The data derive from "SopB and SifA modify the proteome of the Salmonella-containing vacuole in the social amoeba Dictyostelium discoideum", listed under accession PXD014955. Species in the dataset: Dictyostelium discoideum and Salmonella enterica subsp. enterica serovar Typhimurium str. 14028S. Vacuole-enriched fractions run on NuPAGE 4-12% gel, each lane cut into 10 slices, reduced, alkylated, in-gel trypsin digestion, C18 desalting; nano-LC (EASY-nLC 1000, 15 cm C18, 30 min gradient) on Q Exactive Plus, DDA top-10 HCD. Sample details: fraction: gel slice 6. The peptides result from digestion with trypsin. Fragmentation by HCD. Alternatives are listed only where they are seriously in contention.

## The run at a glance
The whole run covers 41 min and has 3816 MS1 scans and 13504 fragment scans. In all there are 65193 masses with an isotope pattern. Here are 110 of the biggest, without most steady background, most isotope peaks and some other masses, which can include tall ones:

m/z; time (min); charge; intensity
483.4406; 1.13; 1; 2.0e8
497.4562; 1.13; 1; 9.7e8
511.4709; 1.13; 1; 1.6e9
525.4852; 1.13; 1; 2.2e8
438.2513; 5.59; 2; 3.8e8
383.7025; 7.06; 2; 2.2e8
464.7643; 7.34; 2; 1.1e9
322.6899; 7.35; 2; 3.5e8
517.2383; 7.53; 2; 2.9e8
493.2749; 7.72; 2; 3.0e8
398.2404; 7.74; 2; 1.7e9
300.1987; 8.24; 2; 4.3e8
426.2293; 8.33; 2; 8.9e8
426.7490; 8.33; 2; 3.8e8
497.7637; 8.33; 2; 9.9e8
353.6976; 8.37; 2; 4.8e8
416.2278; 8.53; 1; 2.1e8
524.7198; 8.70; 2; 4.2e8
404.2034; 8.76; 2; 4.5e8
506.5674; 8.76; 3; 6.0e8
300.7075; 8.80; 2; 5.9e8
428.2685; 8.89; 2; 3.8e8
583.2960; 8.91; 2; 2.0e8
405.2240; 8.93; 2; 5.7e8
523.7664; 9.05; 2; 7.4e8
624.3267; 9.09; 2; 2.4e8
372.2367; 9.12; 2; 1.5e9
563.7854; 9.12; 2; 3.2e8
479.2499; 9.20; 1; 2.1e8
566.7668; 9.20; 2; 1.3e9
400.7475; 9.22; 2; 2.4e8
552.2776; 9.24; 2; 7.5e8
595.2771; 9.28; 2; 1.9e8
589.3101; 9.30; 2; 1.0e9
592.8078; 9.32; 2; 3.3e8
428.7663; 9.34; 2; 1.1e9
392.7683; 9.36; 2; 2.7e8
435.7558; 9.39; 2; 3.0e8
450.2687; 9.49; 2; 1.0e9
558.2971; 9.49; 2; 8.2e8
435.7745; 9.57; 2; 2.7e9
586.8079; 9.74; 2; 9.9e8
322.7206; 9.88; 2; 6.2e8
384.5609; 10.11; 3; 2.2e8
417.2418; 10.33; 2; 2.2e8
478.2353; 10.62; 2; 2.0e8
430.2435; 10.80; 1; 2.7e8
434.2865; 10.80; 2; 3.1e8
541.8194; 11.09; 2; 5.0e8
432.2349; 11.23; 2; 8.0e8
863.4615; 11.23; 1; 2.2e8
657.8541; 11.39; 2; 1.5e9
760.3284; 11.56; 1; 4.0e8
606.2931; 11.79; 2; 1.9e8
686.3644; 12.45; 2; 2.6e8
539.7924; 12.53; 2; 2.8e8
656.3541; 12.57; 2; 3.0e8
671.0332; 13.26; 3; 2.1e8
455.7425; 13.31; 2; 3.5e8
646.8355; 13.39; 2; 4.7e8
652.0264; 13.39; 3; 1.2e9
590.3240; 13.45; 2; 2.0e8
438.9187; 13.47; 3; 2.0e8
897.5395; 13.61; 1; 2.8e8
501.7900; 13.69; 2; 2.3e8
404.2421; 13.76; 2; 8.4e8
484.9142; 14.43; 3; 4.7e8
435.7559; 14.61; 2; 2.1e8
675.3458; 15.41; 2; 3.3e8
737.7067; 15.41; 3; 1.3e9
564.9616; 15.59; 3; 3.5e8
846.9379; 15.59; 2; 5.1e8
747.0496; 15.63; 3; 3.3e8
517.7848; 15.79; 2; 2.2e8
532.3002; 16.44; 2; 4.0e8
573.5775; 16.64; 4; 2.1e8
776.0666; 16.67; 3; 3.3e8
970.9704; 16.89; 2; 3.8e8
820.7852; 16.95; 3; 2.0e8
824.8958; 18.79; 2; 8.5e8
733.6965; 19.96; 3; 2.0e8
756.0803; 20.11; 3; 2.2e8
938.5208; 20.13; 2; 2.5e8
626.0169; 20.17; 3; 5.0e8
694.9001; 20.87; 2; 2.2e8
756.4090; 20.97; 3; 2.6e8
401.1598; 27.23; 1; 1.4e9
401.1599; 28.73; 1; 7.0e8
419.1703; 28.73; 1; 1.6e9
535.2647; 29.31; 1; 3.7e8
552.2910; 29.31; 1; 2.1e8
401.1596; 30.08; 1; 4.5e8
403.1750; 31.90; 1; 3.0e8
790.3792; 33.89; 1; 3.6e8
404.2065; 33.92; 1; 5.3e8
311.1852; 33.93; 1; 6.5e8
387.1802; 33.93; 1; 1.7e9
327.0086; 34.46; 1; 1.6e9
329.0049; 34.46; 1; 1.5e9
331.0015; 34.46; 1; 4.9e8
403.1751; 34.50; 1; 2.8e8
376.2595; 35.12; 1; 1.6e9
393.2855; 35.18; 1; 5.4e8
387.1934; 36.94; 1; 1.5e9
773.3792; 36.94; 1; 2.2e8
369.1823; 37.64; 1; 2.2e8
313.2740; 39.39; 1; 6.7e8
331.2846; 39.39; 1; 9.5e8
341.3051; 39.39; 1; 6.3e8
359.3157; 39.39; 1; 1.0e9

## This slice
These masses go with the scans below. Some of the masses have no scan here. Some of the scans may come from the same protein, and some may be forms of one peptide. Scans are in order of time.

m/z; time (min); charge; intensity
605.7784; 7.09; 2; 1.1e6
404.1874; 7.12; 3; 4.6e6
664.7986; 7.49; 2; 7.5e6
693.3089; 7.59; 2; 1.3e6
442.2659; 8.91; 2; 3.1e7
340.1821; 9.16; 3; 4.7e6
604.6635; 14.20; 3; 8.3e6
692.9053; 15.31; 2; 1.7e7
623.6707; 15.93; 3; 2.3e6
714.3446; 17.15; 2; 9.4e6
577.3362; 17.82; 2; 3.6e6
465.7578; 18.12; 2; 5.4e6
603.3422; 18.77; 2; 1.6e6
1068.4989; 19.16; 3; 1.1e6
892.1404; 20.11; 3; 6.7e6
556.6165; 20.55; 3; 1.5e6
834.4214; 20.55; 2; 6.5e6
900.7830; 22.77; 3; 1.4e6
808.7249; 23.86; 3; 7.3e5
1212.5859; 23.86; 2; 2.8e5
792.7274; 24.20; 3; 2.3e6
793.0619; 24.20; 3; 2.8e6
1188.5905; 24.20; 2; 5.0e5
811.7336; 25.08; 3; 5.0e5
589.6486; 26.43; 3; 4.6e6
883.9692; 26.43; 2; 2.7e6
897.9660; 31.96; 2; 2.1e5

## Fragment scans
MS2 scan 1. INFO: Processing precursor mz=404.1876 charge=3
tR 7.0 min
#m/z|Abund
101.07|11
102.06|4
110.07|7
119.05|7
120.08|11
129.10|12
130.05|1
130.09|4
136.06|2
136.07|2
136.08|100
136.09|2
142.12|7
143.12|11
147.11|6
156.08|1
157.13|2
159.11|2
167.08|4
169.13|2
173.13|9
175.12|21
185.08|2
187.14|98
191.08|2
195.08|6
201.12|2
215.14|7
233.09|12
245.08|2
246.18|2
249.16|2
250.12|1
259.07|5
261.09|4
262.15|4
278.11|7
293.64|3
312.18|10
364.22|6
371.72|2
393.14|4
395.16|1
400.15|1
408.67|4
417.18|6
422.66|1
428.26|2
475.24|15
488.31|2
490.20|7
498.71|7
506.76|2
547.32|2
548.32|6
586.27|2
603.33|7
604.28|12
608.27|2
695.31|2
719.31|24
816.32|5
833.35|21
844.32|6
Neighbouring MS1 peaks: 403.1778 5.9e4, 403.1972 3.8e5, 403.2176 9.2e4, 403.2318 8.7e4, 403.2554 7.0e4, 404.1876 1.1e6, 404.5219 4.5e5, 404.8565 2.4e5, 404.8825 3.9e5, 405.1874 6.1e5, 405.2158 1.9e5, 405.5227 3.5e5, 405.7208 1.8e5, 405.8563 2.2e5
Leading candidate: TIYNDEYHR
ID confidence: almost certain, 99%
Protein: AMP-dependent synthetase/ligase domain-containing protein (DDB_G0284963, Q54NV9)
Peak assignments: 136.08 (Imm-Y), 187.14 (a2), 719.31 (y5), 833.35 (y6), 175.12 (y1), 475.24 (y3), 312.18 (y2), 215.14 (b2), 490.20 (y7-NH3²⁺), 278.11 (int. YN), 110.07 (Imm-H), 498.71 (y7²⁺), 417.18 (y6²⁺), 816.32 (y6-NH3), 408.67 (y6-NH3²⁺), 102.06 (Imm-E), 393.14 (int. YND), 293.64 (y4-H2O²⁺), 245.08 (int. DE), 586.27 (y4-H2O), 250.12 (int. YN-CO)

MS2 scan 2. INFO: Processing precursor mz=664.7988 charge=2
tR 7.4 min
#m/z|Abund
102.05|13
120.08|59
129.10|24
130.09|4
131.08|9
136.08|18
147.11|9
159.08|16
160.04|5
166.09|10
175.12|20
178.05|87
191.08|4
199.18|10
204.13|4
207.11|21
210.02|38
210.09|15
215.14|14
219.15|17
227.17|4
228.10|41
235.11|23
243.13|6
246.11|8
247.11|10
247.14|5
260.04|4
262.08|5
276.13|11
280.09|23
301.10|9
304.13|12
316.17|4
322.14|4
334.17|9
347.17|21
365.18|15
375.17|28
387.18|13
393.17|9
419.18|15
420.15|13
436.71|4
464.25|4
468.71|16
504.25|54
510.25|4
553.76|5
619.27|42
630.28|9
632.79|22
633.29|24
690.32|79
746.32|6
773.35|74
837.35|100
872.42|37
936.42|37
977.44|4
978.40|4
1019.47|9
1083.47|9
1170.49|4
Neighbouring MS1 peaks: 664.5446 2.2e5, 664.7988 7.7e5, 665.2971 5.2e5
Leading candidate: ASSFVM[Oxidation]ADSNQR
ID confidence: almost certain, 99%
Protein: AMP-dependent synthetase/ligase domain-containing protein (DDB_G0284963, Q54NV9)
Peak assignments: 837.35 (y7), 690.32 (y6), 773.35 (y7-CH4SO), 120.08 (Imm-F), 504.25 (y4), 619.27 (y5), 228.10 (b3-H2O), 872.42 (y8-CH4SO), 936.42 (y8), 375.17 (b4-H2O), 235.11 (int. SF), 207.11 (int. SF-CO), 175.12 (y1), 219.15 (int. FV-CO), 468.71 (y8²⁺), 159.08 (b2), 365.18 (a4), 419.18 (y7²⁺), 387.18 (y7-CH4SO²⁺), 304.13 (int. SSF-H2O), 247.11 (int. VM[Oxidation]), 1083.47 (y9), 334.17 (int. SFV), 131.08 (a2), 393.17 (b4), 246.11 (b3), 247.14 (int. FV), 436.71 (y8-CH4SO²⁺), 316.17 (int. SFV-H2O), 322.14 (int. SSF)

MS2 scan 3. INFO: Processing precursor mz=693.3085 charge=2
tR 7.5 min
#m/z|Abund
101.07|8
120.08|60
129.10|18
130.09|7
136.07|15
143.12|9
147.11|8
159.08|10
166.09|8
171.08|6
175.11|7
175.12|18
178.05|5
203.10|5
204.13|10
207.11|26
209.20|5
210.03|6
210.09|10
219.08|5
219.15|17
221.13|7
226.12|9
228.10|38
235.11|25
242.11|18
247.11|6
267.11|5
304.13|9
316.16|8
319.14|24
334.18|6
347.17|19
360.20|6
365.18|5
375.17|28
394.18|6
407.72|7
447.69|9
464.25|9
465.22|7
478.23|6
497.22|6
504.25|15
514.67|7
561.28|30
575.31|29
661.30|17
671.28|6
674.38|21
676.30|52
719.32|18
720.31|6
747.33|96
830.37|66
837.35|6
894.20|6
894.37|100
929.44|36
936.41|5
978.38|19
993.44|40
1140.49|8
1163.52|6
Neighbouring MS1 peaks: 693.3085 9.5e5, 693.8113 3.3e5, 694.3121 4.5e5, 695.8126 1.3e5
Compared with scan 2, this peptide measures about 57.02 Da heavier. The peaks in common include that scan's b2, y1 and y4. Moved by the same mass, divided by the ion's charge: scan 2's y5 to 676.30, y6 to 747.33, y7 to 894.37, y7²⁺ to 447.69, y8 to 993.44.
Leading candidate: ASSFVM[Oxidation]AD[Carbamidomethyl]SNQR
ID confidence: about even, 60%
Protein: AMP-dependent synthetase/ligase domain-containing protein (DDB_G0284963, Q54NV9), if the peptide is right
Peak assignments: 894.37 (y7), 747.33 (y6), 830.37 (y7-CH4SO), 120.08 (Imm-F), 676.30 (y5), 993.44 (y8), 228.10 (b3-H2O), 929.44 (y8-CH4SO), 375.17 (b4-H2O), 207.11 (int. SF-CO), 235.11 (int. SF), 175.12 (y1), 504.25 (y4), 159.08 (b2), 447.69 (y7²⁺), 101.07 (Imm-Q), 316.16 (int. SFV-H2O), 1140.49 (y9), 465.22 (y8-CH4SO²⁺), 394.18 (int. FVM[Oxidation]), 497.22 (y8²⁺), 334.18 (int. SFV), 247.11 (int. VM[Oxidation]), 219.08 (int. M[Oxidation]A)

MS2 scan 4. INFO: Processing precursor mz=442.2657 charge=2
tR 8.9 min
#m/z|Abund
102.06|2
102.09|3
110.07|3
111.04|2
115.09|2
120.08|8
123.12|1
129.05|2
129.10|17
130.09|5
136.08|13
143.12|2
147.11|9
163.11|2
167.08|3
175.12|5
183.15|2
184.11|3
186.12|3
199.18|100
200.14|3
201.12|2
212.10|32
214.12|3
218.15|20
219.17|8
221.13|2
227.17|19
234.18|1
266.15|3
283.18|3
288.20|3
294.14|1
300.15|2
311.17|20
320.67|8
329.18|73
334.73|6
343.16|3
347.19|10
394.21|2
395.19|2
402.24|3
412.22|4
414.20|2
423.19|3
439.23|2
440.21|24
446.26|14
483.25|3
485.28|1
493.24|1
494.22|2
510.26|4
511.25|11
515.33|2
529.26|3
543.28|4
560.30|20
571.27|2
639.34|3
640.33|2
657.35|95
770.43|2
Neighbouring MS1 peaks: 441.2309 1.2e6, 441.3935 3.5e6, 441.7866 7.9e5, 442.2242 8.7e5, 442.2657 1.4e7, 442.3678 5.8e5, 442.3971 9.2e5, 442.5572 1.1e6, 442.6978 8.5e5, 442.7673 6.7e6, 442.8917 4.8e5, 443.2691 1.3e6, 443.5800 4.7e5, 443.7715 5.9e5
Leading candidate: LLPNVEAK
ID confidence: almost certain, 99%
Protein: AMP-dependent synthetase/ligase domain-containing protein (DDB_G0284963, Q54NV9)
Peak assignments: 199.18 (a2), 657.35 (y6), 329.18 (y6²⁺), 212.10 (int. PN), 440.21 (int. PNVE), 218.15 (y2), 560.30 (y5), 311.17 (int. PNV), 227.17 (b2), 129.10 (y1-H2O), 446.26 (y4), 511.25 (int. PNVEA), 347.19 (y3), 147.11 (y1), 320.67 (y6-NH3²⁺), 130.09 (y1-NH3), 543.28 (y5-NH3), 214.12 (int. NV), 343.16 (int. NVE), 184.11 (int. PN-CO), 200.14 (y2-H2O), 639.34 (y6-H2O), 186.12 (int. NV-CO), 102.06 (Imm-E), 300.15 (int. VEA), 640.33 (y6-NH3), 770.43 (y7), 414.20 (int. NVEA), 201.12 (y2-NH3)

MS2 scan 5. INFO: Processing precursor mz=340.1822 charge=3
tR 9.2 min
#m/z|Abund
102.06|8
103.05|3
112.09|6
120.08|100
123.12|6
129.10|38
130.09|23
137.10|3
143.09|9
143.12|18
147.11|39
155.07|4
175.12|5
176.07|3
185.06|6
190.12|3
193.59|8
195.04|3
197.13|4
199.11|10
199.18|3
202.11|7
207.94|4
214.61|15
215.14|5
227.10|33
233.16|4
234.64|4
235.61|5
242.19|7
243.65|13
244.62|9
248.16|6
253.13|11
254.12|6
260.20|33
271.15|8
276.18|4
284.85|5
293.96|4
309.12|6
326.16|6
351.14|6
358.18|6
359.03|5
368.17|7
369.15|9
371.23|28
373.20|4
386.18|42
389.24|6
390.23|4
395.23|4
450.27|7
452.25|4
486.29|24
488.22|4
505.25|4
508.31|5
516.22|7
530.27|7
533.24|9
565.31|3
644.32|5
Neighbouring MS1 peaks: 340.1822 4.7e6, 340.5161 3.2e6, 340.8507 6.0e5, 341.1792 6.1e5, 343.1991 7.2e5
Leading candidate: DNRFPELK
ID confidence: almost certain, 99%
Protein: AMP-dependent synthetase/ligase domain-containing protein (DDB_G0284963, Q54NV9)
Peak assignments: 120.08 (Imm-F), 386.18 (b3), 147.11 (y1), 129.10 (y1-H2O), 260.20 (y2), 227.10 (int. PE), 371.23 (y3-H2O), 486.29 (y4), 130.09 (y1-NH3), 243.65 (y4²⁺), 199.11 (int. PE-CO), 369.15 (b3-NH3), 533.24 (b4), 271.15 (int. NR), 102.06 (Imm-E), 193.59 (b3²⁺), 242.19 (y2-H2O), 516.22 (b4-NH3), 530.27 (int. RFPE), 368.17 (b3-H2O), 358.18 (a3), 112.09 (Imm-R-NH3), 389.24 (y3), 505.25 (a4), 234.64 (y4-H2O²⁺), 395.23 (y6²⁺), 452.25 (y7²⁺)

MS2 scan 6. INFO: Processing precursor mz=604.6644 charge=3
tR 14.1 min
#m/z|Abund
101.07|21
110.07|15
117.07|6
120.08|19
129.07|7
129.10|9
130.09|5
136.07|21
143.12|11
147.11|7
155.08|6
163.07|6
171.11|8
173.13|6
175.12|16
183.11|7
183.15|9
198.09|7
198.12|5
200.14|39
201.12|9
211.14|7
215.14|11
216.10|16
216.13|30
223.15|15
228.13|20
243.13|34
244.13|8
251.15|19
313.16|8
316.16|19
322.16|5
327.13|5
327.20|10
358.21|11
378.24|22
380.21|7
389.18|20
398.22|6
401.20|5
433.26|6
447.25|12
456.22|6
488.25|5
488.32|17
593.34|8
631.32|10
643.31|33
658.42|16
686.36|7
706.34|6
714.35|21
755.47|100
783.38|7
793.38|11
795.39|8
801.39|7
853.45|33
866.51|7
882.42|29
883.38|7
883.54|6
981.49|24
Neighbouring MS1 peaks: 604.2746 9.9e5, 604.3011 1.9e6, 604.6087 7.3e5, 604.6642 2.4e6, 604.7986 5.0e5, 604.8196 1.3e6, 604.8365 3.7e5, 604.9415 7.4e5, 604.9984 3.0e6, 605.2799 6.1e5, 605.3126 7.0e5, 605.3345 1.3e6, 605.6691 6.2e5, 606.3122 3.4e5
Leading candidate: HIFSTGASQQPGISLLR
ID confidence: almost certain, 99%
Protein: AMP-dependent synthetase/ligase domain-containing protein (DDB_G0284963, Q54NV9)
Peak assignments: 755.47 (y7), 643.31 (b6), 378.24 (y7²⁺), 714.35 (b7), 101.07 (Imm-Q), 120.08 (Imm-F), 251.15 (b2), 488.32 (y4), 175.12 (y1), 216.10 (int. SQ), 658.42 (y6), 223.15 (a2), 110.07 (Imm-H), 143.12 (int. GI-CO), 201.12 (int. IS), 313.16 (b6-H2O²⁺), 171.11 (int. GI), 783.38 (b8-H2O), 686.36 (a7), 866.51 (y8-NH3), 183.11 (int. IS-H2O), 380.21 (b3-H2O), 801.39 (b8), 198.09 (int. SQ-H2O), 129.07 (int. GA), 456.22 (b9-H2O²⁺), 173.13 (int. IS-CO), 398.22 (b3), 155.08 (int. PG), 706.34 (b14²⁺), 883.54 (y8), 433.26 (y8-H2O²⁺), 401.20 (b8²⁺), 322.16 (b6²⁺)

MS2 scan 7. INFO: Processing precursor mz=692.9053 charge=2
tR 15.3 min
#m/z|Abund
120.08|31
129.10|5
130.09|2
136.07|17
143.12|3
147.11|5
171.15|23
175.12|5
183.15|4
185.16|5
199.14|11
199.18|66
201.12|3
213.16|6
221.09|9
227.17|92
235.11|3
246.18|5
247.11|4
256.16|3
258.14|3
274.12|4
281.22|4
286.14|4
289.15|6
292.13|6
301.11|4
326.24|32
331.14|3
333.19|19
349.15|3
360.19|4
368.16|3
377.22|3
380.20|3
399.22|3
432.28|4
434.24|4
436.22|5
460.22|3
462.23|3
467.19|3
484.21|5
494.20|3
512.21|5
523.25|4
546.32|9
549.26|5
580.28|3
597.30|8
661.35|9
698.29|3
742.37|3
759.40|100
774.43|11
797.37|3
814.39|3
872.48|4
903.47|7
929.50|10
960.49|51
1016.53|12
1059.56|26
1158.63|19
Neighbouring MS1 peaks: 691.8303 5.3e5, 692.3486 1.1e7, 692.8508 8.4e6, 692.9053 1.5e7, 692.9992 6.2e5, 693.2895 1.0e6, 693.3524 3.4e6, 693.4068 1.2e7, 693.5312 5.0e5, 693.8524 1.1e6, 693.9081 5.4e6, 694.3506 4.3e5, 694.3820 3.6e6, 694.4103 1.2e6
Leading candidate: LIVVGEIDNSVVK
ID confidence: almost certain, 99%
Protein: AMP-dependent synthetase/ligase domain-containing protein (DDB_G0284963, Q54NV9)
Peak assignments: 227.17 (b2), 199.18 (a2), 960.49 (y9), 326.24 (b3), 1059.56 (y10), 171.15 (int. VV-CO), 1158.63 (y11), 199.14 (int. VV), 774.43 (y7), 546.32 (y5), 661.35 (y6), 903.47 (y8), 213.16 (int. IV), 147.11 (y1), 129.10 (y1-H2O), 185.16 (int. IV-CO), 246.18 (y2), 432.28 (y4), 286.14 (int. VGE), 399.22 (int. VGEI), 256.16 (int. VVG), 130.09 (y1-NH3)

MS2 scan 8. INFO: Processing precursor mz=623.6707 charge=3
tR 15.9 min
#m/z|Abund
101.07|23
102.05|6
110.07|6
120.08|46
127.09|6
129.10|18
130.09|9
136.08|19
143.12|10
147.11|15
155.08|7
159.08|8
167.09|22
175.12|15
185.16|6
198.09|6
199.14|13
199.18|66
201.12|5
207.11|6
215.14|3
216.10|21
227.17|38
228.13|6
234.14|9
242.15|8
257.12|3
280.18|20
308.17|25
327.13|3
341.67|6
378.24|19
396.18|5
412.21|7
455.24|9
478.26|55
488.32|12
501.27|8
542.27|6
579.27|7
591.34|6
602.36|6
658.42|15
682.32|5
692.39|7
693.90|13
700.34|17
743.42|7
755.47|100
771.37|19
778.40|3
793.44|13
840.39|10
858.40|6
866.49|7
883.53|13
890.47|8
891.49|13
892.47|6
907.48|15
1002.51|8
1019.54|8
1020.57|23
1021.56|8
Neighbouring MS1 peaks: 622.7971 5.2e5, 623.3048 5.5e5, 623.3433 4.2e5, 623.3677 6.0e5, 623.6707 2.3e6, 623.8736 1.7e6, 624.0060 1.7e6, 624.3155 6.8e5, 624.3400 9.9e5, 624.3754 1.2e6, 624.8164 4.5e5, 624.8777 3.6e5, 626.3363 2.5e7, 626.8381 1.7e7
Leading candidate: [Carbamidomethyl]-HIFSTGASQQPGISLLR
ID confidence: about even, 40%
Other candidates: H[Carbamidomethyl]IFSTGASQQPGISLLR (less likely, 35%)
Protein: AMP-dependent synthetase/ligase domain-containing protein (DDB_G0284963, Q54NV9), if the peptide is right
Peak assignments, assuming the first: 755.47 (y7), 199.18 (int. LL-CO), 120.08 (Imm-F), 227.17 (int. LL), 308.17 (b2), 101.07 (Imm-Q), 167.09 (a1), 216.10 (int. SQ), 280.18 (a2), 378.24 (y7²⁺), 771.37 (b7), 700.34 (b6), 175.12 (y1), 658.42 (y6), 883.53 (y8), 488.32 (y4), 840.39 (b8-H2O), 455.24 (b3), 159.08 (int. TG), 155.08 (int. PG), 341.67 (b6-H2O²⁺), 110.07 (Imm-H), 858.40 (b8), 542.27 (b4), 127.09 (int. PG-CO), 198.09 (int. SQ-H2O), 682.32 (b6-H2O), 201.12 (int. IS), 257.12 (int. QQ)

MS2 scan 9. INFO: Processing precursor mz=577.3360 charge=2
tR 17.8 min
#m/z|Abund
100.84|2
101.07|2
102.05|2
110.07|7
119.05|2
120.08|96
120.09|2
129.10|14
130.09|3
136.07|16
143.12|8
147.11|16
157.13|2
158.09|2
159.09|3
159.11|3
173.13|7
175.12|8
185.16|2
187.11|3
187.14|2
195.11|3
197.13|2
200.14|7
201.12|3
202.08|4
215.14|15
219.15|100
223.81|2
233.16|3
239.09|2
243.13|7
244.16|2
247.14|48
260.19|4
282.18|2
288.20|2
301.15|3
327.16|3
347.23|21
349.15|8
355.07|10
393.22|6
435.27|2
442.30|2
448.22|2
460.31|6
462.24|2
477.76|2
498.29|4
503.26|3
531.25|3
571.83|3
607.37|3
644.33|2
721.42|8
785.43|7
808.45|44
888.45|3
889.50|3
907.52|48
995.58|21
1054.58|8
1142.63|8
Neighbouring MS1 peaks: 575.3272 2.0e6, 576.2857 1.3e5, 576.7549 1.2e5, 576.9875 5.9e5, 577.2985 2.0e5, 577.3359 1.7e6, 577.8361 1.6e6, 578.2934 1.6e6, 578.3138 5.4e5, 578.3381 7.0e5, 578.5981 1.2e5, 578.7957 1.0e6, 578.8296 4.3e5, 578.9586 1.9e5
Leading candidate: VFVSNFLSLK
ID confidence: almost certain, 99%
Protein: RRM domain-containing protein (DDB_G0270156, Q55C97)
Peak assignments: 219.15 (a2), 120.08 (Imm-F), 247.14 (b2), 907.52 (y8), 808.45 (y7), 347.23 (y3), 147.11 (y1), 129.10 (y1-H2O), 349.15 (int. SNF), 1054.58 (y9), 721.42 (y6), 173.13 (int. LS-CO), 460.31 (y4), 260.19 (y2), 202.08 (int. SN), 187.11 (int. VS), 159.11 (int. VS-CO), 301.15 (int. VSN), 607.37 (y5), 130.09 (y1-NH3), 889.50 (y8-H2O), 201.12 (int. LS), 448.22 (int. FVSN), 442.30 (y4-H2O)

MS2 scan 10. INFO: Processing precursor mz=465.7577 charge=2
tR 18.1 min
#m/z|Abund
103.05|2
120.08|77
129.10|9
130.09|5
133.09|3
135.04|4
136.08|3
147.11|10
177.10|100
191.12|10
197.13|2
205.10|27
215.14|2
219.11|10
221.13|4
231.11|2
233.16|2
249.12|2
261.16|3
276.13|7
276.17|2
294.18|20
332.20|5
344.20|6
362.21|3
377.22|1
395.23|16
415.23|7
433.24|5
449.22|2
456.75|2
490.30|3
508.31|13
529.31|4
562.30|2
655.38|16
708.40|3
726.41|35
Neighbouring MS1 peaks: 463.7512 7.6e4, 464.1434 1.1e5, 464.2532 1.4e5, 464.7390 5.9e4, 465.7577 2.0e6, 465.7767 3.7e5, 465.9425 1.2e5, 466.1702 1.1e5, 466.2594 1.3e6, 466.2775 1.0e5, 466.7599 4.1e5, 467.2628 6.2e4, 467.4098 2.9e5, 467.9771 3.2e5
Leading candidate: GFAFLTFK
ID confidence: almost certain, 99%
Protein: RRM domain-containing protein (DDB_G0270156, Q55C97)
Peak assignments: 177.10 (a2), 120.08 (Imm-F), 726.41 (y6), 205.10 (b2), 294.18 (y2), 395.23 (y3), 655.38 (y5), 508.31 (y4), 147.11 (y1), 219.11 (int. FA), 191.12 (int. FA-CO), 129.10 (y1-H2O), 276.13 (b3), 344.20 (int. FLT-H2O), 433.24 (int. AFLT), 130.09 (y1-NH3), 332.20 (int. AFL), 221.13 (int. TF-CO), 490.30 (y4-H2O), 261.16 (int. FL), 362.21 (int. FLT), 708.40 (y6-H2O), 215.14 (int. LT), 276.17 (y2-H2O), 231.11 (int. TF-H2O), 197.13 (int. LT-H2O), 233.16 (int. FL-CO), 249.12 (int. TF), 456.75 (prec-H2O²⁺), 377.22 (y3-H2O)

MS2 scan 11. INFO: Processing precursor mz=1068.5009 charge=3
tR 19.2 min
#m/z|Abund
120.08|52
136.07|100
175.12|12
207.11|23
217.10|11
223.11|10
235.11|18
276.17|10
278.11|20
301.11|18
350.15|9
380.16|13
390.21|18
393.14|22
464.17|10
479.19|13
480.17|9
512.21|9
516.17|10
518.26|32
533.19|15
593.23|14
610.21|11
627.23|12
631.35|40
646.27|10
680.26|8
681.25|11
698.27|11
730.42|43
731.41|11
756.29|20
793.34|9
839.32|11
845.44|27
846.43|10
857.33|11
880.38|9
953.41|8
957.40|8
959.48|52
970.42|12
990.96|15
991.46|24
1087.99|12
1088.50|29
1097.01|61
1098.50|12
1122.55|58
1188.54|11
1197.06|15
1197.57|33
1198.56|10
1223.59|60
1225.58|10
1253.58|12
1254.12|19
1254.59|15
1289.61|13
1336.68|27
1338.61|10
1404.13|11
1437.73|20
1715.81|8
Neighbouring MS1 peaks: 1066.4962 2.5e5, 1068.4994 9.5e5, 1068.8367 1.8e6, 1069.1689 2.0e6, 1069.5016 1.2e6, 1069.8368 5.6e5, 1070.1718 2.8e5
Leading candidate: FSYNDAISIPDHENYTLTYNDVLQNTR
ID confidence: almost certain, 99%
Protein: AMP-dependent synthetase/ligase domain-containing protein (DDB_G0284963, Q54NV9)
Peak assignments: 136.07 (Imm-Y), 1097.01 (y18²⁺), 1223.59 (y10), 1122.55 (y9), 120.08 (Imm-F), 959.48 (y8), 730.42 (y6), 631.35 (y5), 1197.57 (y20²⁺ isotope), 518.26 (y4), 1088.50 (y18-NH3²⁺), 1336.68 (y11), 845.44 (y7), 207.11 (a2), 393.14 (int. YND), 756.29 (int. PDHENY), 1437.73 (y12), 278.11 (int. YN), 390.21 (y3), 235.11 (b2), 301.11 (int. NDA), 1197.06 (y20²⁺), 593.23 (int. PDHEN), 479.19 (int. PDHE), 380.16 (b3-H2O), 175.12 (y1), 627.23 (b5), 681.25 (b6-NH3), 217.10 (b2-H2O), 1188.54 (y20-NH3²⁺), 698.27 (b6), 610.21 (b5-NH3), 276.17 (y2), 464.17 (int. YNDA), 512.21 (b4), 793.34 (b7-H2O), 350.15 (int. PDH), 880.38 (b8-H2O), 680.26 (b6-H2O)

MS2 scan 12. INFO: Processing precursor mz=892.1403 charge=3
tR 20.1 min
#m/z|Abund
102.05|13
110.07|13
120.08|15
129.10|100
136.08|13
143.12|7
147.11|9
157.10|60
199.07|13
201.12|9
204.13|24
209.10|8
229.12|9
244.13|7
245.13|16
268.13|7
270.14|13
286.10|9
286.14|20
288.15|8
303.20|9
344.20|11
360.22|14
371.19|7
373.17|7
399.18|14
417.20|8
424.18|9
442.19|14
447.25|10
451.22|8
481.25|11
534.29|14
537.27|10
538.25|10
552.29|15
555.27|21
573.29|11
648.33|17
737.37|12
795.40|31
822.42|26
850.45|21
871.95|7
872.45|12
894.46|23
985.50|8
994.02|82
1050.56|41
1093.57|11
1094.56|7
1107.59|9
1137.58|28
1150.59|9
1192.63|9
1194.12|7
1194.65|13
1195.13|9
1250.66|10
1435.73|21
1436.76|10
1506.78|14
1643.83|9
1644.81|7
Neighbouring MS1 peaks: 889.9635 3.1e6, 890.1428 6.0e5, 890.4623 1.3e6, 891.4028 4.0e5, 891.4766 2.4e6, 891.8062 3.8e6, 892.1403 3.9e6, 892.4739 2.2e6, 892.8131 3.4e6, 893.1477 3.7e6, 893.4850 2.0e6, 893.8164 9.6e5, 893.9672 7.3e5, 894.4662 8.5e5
Leading candidate: GVESSIIPFVHAGQISGVVFNSSGVGK with an M+2 precursor
ID confidence: almost certain, 99%
Protein: AMP-dependent synthetase/ligase domain-containing protein (DDB_G0284963, Q54NV9)
Peak assignments: 129.10 (a2), 994.02 (y20²⁺), 157.10 (b2), 1050.56 (y11), 795.40 (y8), 1137.58 (y12), 822.42 (y17²⁺), 204.13 (y2), 894.46 (y9), 1435.73 (y15), 555.27 (b6-H2O), 286.14 (b3), 648.33 (y7), 245.13 (int. PF), 120.08 (Imm-F), 552.29 (int. PFVHA), 1506.78 (y16), 360.22 (y4), 534.29 (y6), 442.19 (b5-H2O), 110.07 (Imm-H), 270.14 (int. SSI-H2O), 102.05 (Imm-E), 872.45 (y18²⁺ isotope), 481.25 (int. PFVH), 573.29 (b6), 344.20 (int. PFV), 1250.66 (y13), 447.25 (y5), 303.20 (y3), 201.12 (int. SI), 147.11 (y1), 1643.83 (y17), 229.12 (int. VE), 288.15 (int. SSI), 985.50 (y20-NH3²⁺), 417.20 (int. ESSI), 209.10 (int. HA), 373.17 (b4), 244.13 (int. SGV), 268.13 (b3-H2O), 871.95 (y18²⁺)

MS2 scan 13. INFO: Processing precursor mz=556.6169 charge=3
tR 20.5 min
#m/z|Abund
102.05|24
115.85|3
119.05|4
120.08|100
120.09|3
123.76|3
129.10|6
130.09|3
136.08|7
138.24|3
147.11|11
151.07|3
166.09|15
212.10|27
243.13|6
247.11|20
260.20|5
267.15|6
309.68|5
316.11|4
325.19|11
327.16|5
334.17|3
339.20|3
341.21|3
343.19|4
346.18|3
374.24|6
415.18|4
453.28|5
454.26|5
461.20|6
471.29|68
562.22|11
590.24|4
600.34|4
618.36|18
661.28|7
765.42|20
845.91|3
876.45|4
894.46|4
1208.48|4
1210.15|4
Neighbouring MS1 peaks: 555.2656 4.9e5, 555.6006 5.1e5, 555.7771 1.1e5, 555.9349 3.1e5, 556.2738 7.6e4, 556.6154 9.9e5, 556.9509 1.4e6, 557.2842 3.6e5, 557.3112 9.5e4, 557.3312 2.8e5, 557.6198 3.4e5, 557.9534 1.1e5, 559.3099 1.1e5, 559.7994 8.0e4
Leading candidate: VM[Oxidation]VDEALEFFPNLK
ID confidence: almost certain, 99%
Protein: AMP-dependent synthetase/ligase domain-containing protein (DDB_G0284963, Q54NV9)
Peak assignments: 120.08 (Imm-F), 471.29 (y4), 212.10 (int. PN), 102.05 (Imm-E), 247.11 (b2), 765.42 (y6), 618.36 (y5), 147.11 (y1), 661.28 (b6), 129.10 (y1-H2O), 461.20 (b4), 374.24 (y3), 243.13 (int. LE), 454.26 (y4-NH3), 453.28 (y4-H2O), 309.68 (y5²⁺), 260.20 (y2), 316.11 (int. DEA), 894.46 (y7), 415.18 (int. VDEA), 876.45 (y7-H2O), 590.24 (b5), 346.18 (b3), 130.09 (y1-NH3)

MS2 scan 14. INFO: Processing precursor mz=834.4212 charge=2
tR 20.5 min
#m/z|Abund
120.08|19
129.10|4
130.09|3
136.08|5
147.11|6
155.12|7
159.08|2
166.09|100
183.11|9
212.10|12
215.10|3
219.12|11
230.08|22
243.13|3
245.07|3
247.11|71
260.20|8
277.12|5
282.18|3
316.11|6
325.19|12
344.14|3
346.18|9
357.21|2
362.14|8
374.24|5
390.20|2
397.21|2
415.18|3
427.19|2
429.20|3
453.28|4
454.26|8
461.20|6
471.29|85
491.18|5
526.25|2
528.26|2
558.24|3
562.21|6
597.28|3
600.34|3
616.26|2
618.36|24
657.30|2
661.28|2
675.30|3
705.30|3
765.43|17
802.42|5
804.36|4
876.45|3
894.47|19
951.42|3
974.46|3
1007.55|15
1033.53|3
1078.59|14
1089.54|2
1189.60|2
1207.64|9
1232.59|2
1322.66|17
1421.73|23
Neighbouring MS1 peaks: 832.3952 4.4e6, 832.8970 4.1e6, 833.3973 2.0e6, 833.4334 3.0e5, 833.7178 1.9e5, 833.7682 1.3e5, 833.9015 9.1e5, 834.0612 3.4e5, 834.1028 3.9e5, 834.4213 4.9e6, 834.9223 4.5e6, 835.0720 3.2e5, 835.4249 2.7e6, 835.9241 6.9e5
Same neutral mass as scan 13, in a different charge state and at about the same time. The peaks in common include that scan's b6, y1, y2, y3, y4, y5, y6 and y7.
Leading candidate: VM[Oxidation]VDEALEFFPNLK
ID confidence: almost certain, 99%
Protein: AMP-dependent synthetase/ligase domain-containing protein (DDB_G0284963, Q54NV9)
Peak assignments: 471.29 (y4), 247.11 (b2), 618.36 (y5), 1421.73 (y12), 894.47 (y7), 120.08 (Imm-F), 765.43 (y6), 1322.66 (y11), 1007.55 (y8), 1078.59 (y9), 212.10 (int. PN), 325.19 (int. PNL), 219.12 (a2), 183.11 (b2-CH4SO), 346.18 (b3), 1207.64 (y10), 454.26 (y4-NH3), 260.20 (y2), 362.14 (int. M[Oxidation]VD), 147.11 (y1), 316.11 (int. DEA), 461.20 (b4), 802.42 (prec-CH4SO²⁺), 374.24 (y3), 277.12 (int. EF), 491.18 (int. M[Oxidation]VDE), 129.10 (y1-H2O), 453.28 (y4-H2O), 415.18 (int. VDEA), 245.07 (int. DE), 429.20 (int. DEAL), 344.14 (int. VDE), 597.28 (b6-CH4SO), 282.18 (b3-CH4SO), 215.10 (int. VD), 876.45 (y7-H2O), 130.09 (y1-NH3), 243.13 (int. LE), 357.21 (y3-NH3), 390.20 (int. LEF), 397.21 (b4-CH4SO), 661.28 (b6)

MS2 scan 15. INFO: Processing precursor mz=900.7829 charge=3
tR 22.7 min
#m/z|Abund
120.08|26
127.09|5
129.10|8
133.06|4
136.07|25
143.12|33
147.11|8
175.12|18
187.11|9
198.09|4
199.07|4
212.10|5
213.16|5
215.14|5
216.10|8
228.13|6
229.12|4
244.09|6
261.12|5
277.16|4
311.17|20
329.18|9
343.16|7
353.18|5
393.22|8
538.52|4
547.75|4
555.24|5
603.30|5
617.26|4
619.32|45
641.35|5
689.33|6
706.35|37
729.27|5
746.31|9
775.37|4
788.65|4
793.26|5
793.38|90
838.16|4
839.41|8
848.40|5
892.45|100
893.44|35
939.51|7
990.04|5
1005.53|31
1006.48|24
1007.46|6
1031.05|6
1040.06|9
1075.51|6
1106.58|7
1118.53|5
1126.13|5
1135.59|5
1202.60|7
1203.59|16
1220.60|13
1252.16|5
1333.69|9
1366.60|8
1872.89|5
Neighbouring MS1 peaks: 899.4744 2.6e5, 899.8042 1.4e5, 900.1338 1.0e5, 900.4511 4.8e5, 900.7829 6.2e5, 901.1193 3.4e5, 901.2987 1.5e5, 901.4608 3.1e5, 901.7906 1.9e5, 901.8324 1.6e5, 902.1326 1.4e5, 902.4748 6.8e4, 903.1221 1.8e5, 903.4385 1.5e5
Leading candidate: DKC[Carbamidomethyl]DNLFISSSVLNTLVSSPEFAR with an M+1 precursor
ID confidence: almost certain, 99%
Protein: AMP-dependent synthetase/ligase domain-containing protein (DDB_G0284963, Q54NV9)
Peak assignments: 892.45 (y8), 793.38 (y7), 619.32 (y5), 706.35 (y6), 1005.53 (y9), 120.08 (Imm-F), 311.17 (int. LNT-H2O), 175.12 (y1), 1203.59 (y11-NH3), 1220.60 (y11), 187.11 (int. SV), 329.18 (int. LNT), 746.31 (b6), 1333.69 (y12), 216.10 (int. NT), 393.22 (y3), 1106.58 (y10), 1202.60 (y11-H2O), 343.16 (int. DNL), 228.13 (int. NL), 215.14 (int. TL), 213.16 (int. VL), 198.09 (int. NT-H2O), 775.37 (y7-H2O)

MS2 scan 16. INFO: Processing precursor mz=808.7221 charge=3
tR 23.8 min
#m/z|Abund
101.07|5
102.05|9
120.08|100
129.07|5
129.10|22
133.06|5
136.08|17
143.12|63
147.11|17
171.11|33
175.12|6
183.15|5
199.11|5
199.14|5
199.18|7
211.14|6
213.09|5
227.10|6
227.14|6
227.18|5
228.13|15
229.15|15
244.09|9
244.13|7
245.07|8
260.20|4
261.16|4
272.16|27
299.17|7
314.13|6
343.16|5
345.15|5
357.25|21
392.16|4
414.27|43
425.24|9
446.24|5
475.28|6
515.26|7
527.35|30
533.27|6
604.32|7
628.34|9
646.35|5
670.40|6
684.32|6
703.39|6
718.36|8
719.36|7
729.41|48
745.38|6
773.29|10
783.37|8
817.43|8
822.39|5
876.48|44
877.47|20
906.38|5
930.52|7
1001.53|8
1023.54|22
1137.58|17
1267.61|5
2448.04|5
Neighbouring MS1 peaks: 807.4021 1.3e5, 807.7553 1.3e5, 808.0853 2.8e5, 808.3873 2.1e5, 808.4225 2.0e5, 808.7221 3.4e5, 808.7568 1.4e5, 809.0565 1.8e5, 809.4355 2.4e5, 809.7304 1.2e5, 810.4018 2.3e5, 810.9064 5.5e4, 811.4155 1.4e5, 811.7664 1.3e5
Leading candidate: GLTPDTTN[Deamidated]EDLENFFSDIGPLK
ID confidence: about even, 45%
Other candidates: GLTPDTTNEDLEN[Deamidated]FFSDIGPLK (less likely, 25%); GLTPDTTNEDLENFFSDIGPLK with an M+1 precursor (less likely, 20%)
Protein: RRM domain-containing protein (DDB_G0270156, Q55C97)
Peak assignments, assuming the first: 120.08 (Imm-F), 143.12 (a2), 729.41 (y7), 876.48 (y8), 414.27 (y4), 171.11 (b2), 527.35 (y5), 272.16 (b3), 1023.54 (y9), 129.10 (y1-H2O), 357.25 (y3), 147.11 (y1), 102.05 (Imm-E), 244.09 (int. EN), 245.07 (int. N[Deamidated]E), 314.13 (int. TPD), 211.14 (int. PL), 183.15 (int. PL-CO), 199.11 (int. TP), 213.09 (int. PD), 260.20 (y2)

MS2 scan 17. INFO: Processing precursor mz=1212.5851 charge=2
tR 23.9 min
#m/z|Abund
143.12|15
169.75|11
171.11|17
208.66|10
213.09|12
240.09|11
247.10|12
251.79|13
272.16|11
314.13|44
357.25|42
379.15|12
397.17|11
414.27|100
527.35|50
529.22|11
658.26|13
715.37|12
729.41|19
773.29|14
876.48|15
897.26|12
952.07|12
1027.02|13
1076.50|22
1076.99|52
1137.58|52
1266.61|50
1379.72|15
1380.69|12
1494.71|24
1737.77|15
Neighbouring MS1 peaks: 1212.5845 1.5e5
Leading candidate: GLTPDTTNEDLENFFSDIGPLK with an M+1 precursor
ID confidence: highly likely, 90%
Protein: RRM domain-containing protein (DDB_G0270156, Q55C97)
Peak assignments: 414.27 (y4), 1137.58 (y10), 527.35 (y5), 1266.61 (y11), 314.13 (int. TPD), 357.25 (y3), 1076.50 (y19²⁺), 729.41 (y7), 171.11 (b2), 1379.72 (y12), 876.48 (y8), 143.12 (a2), 213.09 (int. PD), 529.22 (int. PDTTN), 272.16 (b3)

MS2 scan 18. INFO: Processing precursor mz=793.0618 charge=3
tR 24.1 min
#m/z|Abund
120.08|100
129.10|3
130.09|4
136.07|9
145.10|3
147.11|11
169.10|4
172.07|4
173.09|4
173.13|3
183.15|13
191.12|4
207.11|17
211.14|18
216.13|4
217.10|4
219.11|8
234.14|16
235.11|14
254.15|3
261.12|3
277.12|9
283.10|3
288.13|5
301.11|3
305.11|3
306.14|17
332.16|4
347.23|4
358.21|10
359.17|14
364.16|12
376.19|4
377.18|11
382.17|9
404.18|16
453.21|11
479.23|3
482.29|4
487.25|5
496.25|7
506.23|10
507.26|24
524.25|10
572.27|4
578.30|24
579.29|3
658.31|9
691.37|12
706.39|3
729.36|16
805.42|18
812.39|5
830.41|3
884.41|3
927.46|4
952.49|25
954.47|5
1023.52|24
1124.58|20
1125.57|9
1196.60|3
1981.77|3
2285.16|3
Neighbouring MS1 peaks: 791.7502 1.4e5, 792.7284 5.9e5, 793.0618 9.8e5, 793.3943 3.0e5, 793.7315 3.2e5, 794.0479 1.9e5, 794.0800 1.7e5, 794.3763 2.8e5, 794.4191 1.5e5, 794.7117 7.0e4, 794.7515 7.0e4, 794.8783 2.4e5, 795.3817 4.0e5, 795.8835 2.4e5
Leading candidate: FSFAAPLFEGNATAFNLAC[Carbamidomethyl]LSK with an M+1 precursor
ID confidence: almost certain, 98%
Protein: AMP-dependent synthetase/ligase domain-containing protein (DDB_G0284963, Q54NV9)
Peak assignments: 120.08 (Imm-F), 952.49 (y8), 578.30 (y5), 507.26 (y4), 1023.52 (y9), 1124.58 (y10), 805.42 (y7), 211.14 (int. PL), 306.14 (int. SFA), 207.11 (a2), 234.14 (y2), 235.11 (b2), 183.15 (int. PL-CO), 691.37 (y6), 364.16 (b3-H2O), 147.11 (y1), 377.18 (int. SFAA), 453.21 (b4), 358.21 (int. PLF), 506.23 (b5-H2O), 524.25 (b5), 382.17 (b3), 277.12 (int. FE), 219.11 (int. FA), 496.25 (a5), 288.13 (int. SFA-H2O), 487.25 (int. PLFE), 169.10 (int. AP), 191.12 (int. FA-CO), 173.09 (int. AT), 347.23 (y3), 216.13 (y2-H2O), 130.09 (y1-NH3), 217.10 (b2-H2O), 172.07 (int. GN), 283.10 (int. EGN-H2O), 129.10 (y1-H2O), 145.10 (int. AT-CO), 301.11 (int. EGN)

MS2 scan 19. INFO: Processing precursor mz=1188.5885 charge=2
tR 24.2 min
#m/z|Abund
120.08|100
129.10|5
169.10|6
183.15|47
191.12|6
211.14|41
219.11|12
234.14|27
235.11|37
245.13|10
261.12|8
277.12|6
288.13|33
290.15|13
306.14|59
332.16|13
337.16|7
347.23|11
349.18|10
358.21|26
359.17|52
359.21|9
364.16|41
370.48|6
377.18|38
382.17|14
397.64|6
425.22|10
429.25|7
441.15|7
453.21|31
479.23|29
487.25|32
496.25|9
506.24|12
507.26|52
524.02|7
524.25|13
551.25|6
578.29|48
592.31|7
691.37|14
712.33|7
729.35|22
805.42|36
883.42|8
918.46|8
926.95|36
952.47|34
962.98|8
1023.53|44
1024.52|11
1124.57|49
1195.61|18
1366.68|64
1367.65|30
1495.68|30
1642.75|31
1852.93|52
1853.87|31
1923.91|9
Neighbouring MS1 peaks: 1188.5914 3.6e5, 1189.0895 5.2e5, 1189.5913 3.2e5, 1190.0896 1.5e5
Leading candidate: FSFAAPLFEGNATAFNLAC[Carbamidomethyl]LSK
ID confidence: almost certain, 99%
Protein: AMP-dependent synthetase/ligase domain-containing protein (DDB_G0284963, Q54NV9)
Peak assignments: 120.08 (Imm-F), 1366.68 (y13), 306.14 (int. SFA), 507.26 (y4), 1852.93 (y17), 1124.57 (y10), 578.29 (y5), 183.15 (int. PL-CO), 1023.53 (y9), 211.14 (int. PL), 364.16 (b3-H2O), 377.18 (int. SFAA), 235.11 (b2), 805.42 (y7), 926.95 (y17²⁺), 952.47 (y8), 288.13 (int. SFA-H2O), 487.25 (int. PLFE), 453.21 (b4), 1642.75 (y15), 234.14 (y2), 358.21 (int. PLF), 1195.61 (y11), 691.37 (y6), 382.17 (b3), 524.25 (b5), 290.15 (int. FAA), 219.11 (int. FA), 506.24 (b5-H2O), 347.23 (y3), 425.22 (a4), 496.25 (a5), 918.46 (y17-NH3²⁺), 429.25 (int. APLF), 169.10 (int. AP), 191.12 (int. FA-CO), 277.12 (int. FE), 129.10 (y1-H2O)

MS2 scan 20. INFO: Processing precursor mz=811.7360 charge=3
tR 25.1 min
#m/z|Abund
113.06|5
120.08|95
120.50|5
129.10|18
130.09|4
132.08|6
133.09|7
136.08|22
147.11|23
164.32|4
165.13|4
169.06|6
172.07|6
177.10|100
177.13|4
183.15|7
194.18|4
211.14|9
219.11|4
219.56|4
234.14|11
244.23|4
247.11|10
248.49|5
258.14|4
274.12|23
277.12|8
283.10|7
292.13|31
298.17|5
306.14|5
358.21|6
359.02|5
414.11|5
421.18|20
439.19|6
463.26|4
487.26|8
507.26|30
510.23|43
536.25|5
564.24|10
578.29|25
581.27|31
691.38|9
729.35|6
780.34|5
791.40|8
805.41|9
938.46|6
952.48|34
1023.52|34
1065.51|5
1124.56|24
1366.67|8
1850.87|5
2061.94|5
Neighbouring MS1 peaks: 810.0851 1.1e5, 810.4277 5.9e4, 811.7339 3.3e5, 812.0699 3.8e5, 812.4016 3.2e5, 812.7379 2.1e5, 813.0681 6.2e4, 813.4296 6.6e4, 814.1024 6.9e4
Against scan 19, this peptide measures about 57.02 Da heavier. Shared peaks include that scan's y4, y5, y6, y7, y8, y9, y10 and y13. Moved by the same mass: that scan's b2 to 292.13, b3 to 439.19, b4 to 510.23, b5 to 581.27.
Leading candidate: [Carbamidomethyl]-FSFAAPLFEGNATAFNLAC[Carbamidomethyl]LSK
ID confidence: more likely than not, 70%
Protein: AMP-dependent synthetase/ligase domain-containing protein (DDB_G0284963, Q54NV9), if the peptide is right
Peak assignments: 177.10 (a1), 120.08 (Imm-F), 510.23 (b4), 952.48 (y8), 1023.52 (y9), 581.27 (b5), 292.13 (b2), 507.26 (y4), 578.29 (y5), 1124.56 (y10), 274.12 (b2-H2O), 147.11 (y1), 421.18 (b3-H2O), 129.10 (y1-H2O), 234.14 (y2), 211.14 (int. PL), 805.41 (y7), 691.38 (y6), 791.40 (b7), 1366.67 (y13), 277.12 (int. FE), 183.15 (int. PL-CO), 439.19 (b3), 358.21 (int. PLF), 938.46 (b8), 172.07 (int. GN), 306.14 (int. SFA), 130.09 (y1-NH3), 219.11 (int. FA)

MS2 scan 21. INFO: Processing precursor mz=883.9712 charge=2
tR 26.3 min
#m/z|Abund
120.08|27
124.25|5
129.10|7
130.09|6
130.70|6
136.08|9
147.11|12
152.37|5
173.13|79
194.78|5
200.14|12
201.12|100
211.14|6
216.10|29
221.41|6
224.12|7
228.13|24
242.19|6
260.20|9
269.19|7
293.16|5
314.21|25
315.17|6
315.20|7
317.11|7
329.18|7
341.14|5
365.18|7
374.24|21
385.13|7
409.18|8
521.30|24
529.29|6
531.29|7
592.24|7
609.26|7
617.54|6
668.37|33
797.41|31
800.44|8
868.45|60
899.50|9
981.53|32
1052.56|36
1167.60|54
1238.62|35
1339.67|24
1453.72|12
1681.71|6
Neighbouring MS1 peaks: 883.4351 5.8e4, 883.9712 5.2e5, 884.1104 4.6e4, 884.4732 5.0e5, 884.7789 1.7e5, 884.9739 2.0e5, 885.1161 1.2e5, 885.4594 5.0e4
Leading candidate: SLLNTADALAEFFNIK
ID confidence: almost certain, 99%
Protein: AMP-dependent synthetase/ligase domain-containing protein (DDB_G0284963, Q54NV9)
Peak assignments: 201.12 (b2), 173.13 (a2), 868.45 (y7), 1167.60 (y10), 1052.56 (y9), 1238.62 (y11), 668.37 (y5), 981.53 (y8), 797.41 (y6), 216.10 (int. NT), 120.08 (Imm-F), 314.21 (b3), 521.30 (y4), 228.13 (int. LN), 1339.67 (y12), 374.24 (y3), 200.14 (int. LN-CO), 147.11 (y1), 1453.72 (y13), 899.50 (b9), 260.20 (y2), 409.18 (int. FFN), 329.18 (int. LNT), 129.10 (y1-H2O), 529.29 (b5), 242.19 (y2-H2O), 130.09 (y1-NH3)

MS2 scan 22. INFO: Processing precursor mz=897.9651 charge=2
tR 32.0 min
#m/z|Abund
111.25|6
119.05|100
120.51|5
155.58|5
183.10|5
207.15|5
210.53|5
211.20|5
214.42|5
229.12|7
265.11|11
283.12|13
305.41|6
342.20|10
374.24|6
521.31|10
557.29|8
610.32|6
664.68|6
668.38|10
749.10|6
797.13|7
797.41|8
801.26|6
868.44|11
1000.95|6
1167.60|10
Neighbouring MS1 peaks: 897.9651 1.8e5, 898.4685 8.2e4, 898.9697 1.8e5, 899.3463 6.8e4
Compared with scan 21, the neutral mass is about 27.99 Da heavier. The peaks in common include that scan's y3, y4, y5, y6, y7 and y10. Shifted by that mass: scan 21's b2 to 229.12, b3 to 342.20, b5 to 557.29.
Leading candidate: [Formyl]-SLLNTADALAEFFNIK
ID confidence: more likely than not, 80%
Other candidates: S[Formyl]LLNTADALAEFFNIK (less likely, 10%)
Protein: AMP-dependent synthetase/ligase domain-containing protein (DDB_G0284963, Q54NV9)
Peak assignments, assuming the first: 868.44 (y7), 342.20 (b3), 1167.60 (y10), 668.38 (y5), 521.31 (y4), 557.29 (b5), 797.41 (y6), 229.12 (b2), 374.24 (y3), 610.32 (b6-H2O)

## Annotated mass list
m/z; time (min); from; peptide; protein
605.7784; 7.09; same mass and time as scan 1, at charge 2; TIYNDEYHR; AMP-dependent synthetase/ligase domain-containing protein (Q54NV9)
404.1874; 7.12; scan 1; TIYNDEYHR; AMP-dependent synthetase/ligase domain-containing protein (Q54NV9)
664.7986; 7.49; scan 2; ASSFVM[Oxidation]ADSNQR; AMP-dependent synthetase/ligase domain-containing protein (Q54NV9)
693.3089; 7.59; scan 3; ASSFVM[Oxidation]AD[Carbamidomethyl]SNQR (uncertain); AMP-dependent synthetase/ligase domain-containing protein (Q54NV9), if the peptide is right
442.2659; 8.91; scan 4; LLPNVEAK; AMP-dependent synthetase/ligase domain-containing protein (Q54NV9)
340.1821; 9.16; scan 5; DNRFPELK; AMP-dependent synthetase/ligase domain-containing protein (Q54NV9)
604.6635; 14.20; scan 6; HIFSTGASQQPGISLLR; AMP-dependent synthetase/ligase domain-containing protein (Q54NV9)
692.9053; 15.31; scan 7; LIVVGEIDNSVVK; AMP-dependent synthetase/ligase domain-containing protein (Q54NV9)
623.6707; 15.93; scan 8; [Carbamidomethyl]-HIFSTGASQQPGISLLR (only a guess); AMP-dependent synthetase/ligase domain-containing protein (Q54NV9), if the peptide is right
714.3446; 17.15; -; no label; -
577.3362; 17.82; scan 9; VFVSNFLSLK; RRM domain-containing protein (Q55C97)
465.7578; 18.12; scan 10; GFAFLTFK; RRM domain-containing protein (Q55C97)
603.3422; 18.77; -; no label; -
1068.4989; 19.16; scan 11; FSYNDAISIPDHENYTLTYNDVLQNTR; AMP-dependent synthetase/ligase domain-containing protein (Q54NV9)
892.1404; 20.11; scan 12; GVESSIIPFVHAGQISGVVFNSSGVGK with an M+2 precursor; AMP-dependent synthetase/ligase domain-containing protein (Q54NV9)
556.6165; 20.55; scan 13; VM[Oxidation]VDEALEFFPNLK; AMP-dependent synthetase/ligase domain-containing protein (Q54NV9)
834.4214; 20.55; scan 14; VM[Oxidation]VDEALEFFPNLK; AMP-dependent synthetase/ligase domain-containing protein (Q54NV9)
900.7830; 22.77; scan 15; DKC[Carbamidomethyl]DNLFISSSVLNTLVSSPEFAR with an M+1 precursor; AMP-dependent synthetase/ligase domain-containing protein (Q54NV9)
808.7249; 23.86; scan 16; GLTPDTTN[Deamidated]EDLENFFSDIGPLK (uncertain); RRM domain-containing protein (Q55C97)
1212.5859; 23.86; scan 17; GLTPDTTNEDLENFFSDIGPLK with an M+1 precursor; RRM domain-containing protein (Q55C97)
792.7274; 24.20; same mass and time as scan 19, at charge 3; FSFAAPLFEGNATAFNLAC[Carbamidomethyl]LSK; AMP-dependent synthetase/ligase domain-containing protein (Q54NV9)
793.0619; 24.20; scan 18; FSFAAPLFEGNATAFNLAC[Carbamidomethyl]LSK with an M+1 precursor; AMP-dependent synthetase/ligase domain-containing protein (Q54NV9)
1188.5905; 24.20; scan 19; FSFAAPLFEGNATAFNLAC[Carbamidomethyl]LSK; AMP-dependent synthetase/ligase domain-containing protein (Q54NV9)
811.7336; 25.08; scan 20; [Carbamidomethyl]-FSFAAPLFEGNATAFNLAC[Carbamidomethyl]LSK (uncertain); AMP-dependent synthetase/ligase domain-containing protein (Q54NV9), if the peptide is right
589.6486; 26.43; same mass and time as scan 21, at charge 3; SLLNTADALAEFFNIK; AMP-dependent synthetase/ligase domain-containing protein (Q54NV9)
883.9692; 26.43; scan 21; SLLNTADALAEFFNIK; AMP-dependent synthetase/ligase domain-containing protein (Q54NV9)
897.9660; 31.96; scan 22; [Formyl]-SLLNTADALAEFFNIK (site uncertain); AMP-dependent synthetase/ligase domain-containing protein (Q54NV9)

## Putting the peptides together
- Scans 1, 2, 4, 5, 6, 7, 11, 12, 13, 14, 15, 18, 19, 21 and 22: 12 peptides of AMP-dependent synthetase/ligase domain-containing protein (DDB_G0284963, Q54NV9). These scans cover residues 44-70, 131-190, 227-242, 247-268, 290-313, 322-334 and 342-376 of its 424 residues. Scans 3, 8 and 20 may belong here too.
- Scans 9, 10, 16 and 17: 3 peptides of RRM domain-containing protein (DDB_G0270156, Q55C97). These scans cover residues 10-31, 145-154 and 253-260 of its 900 residues.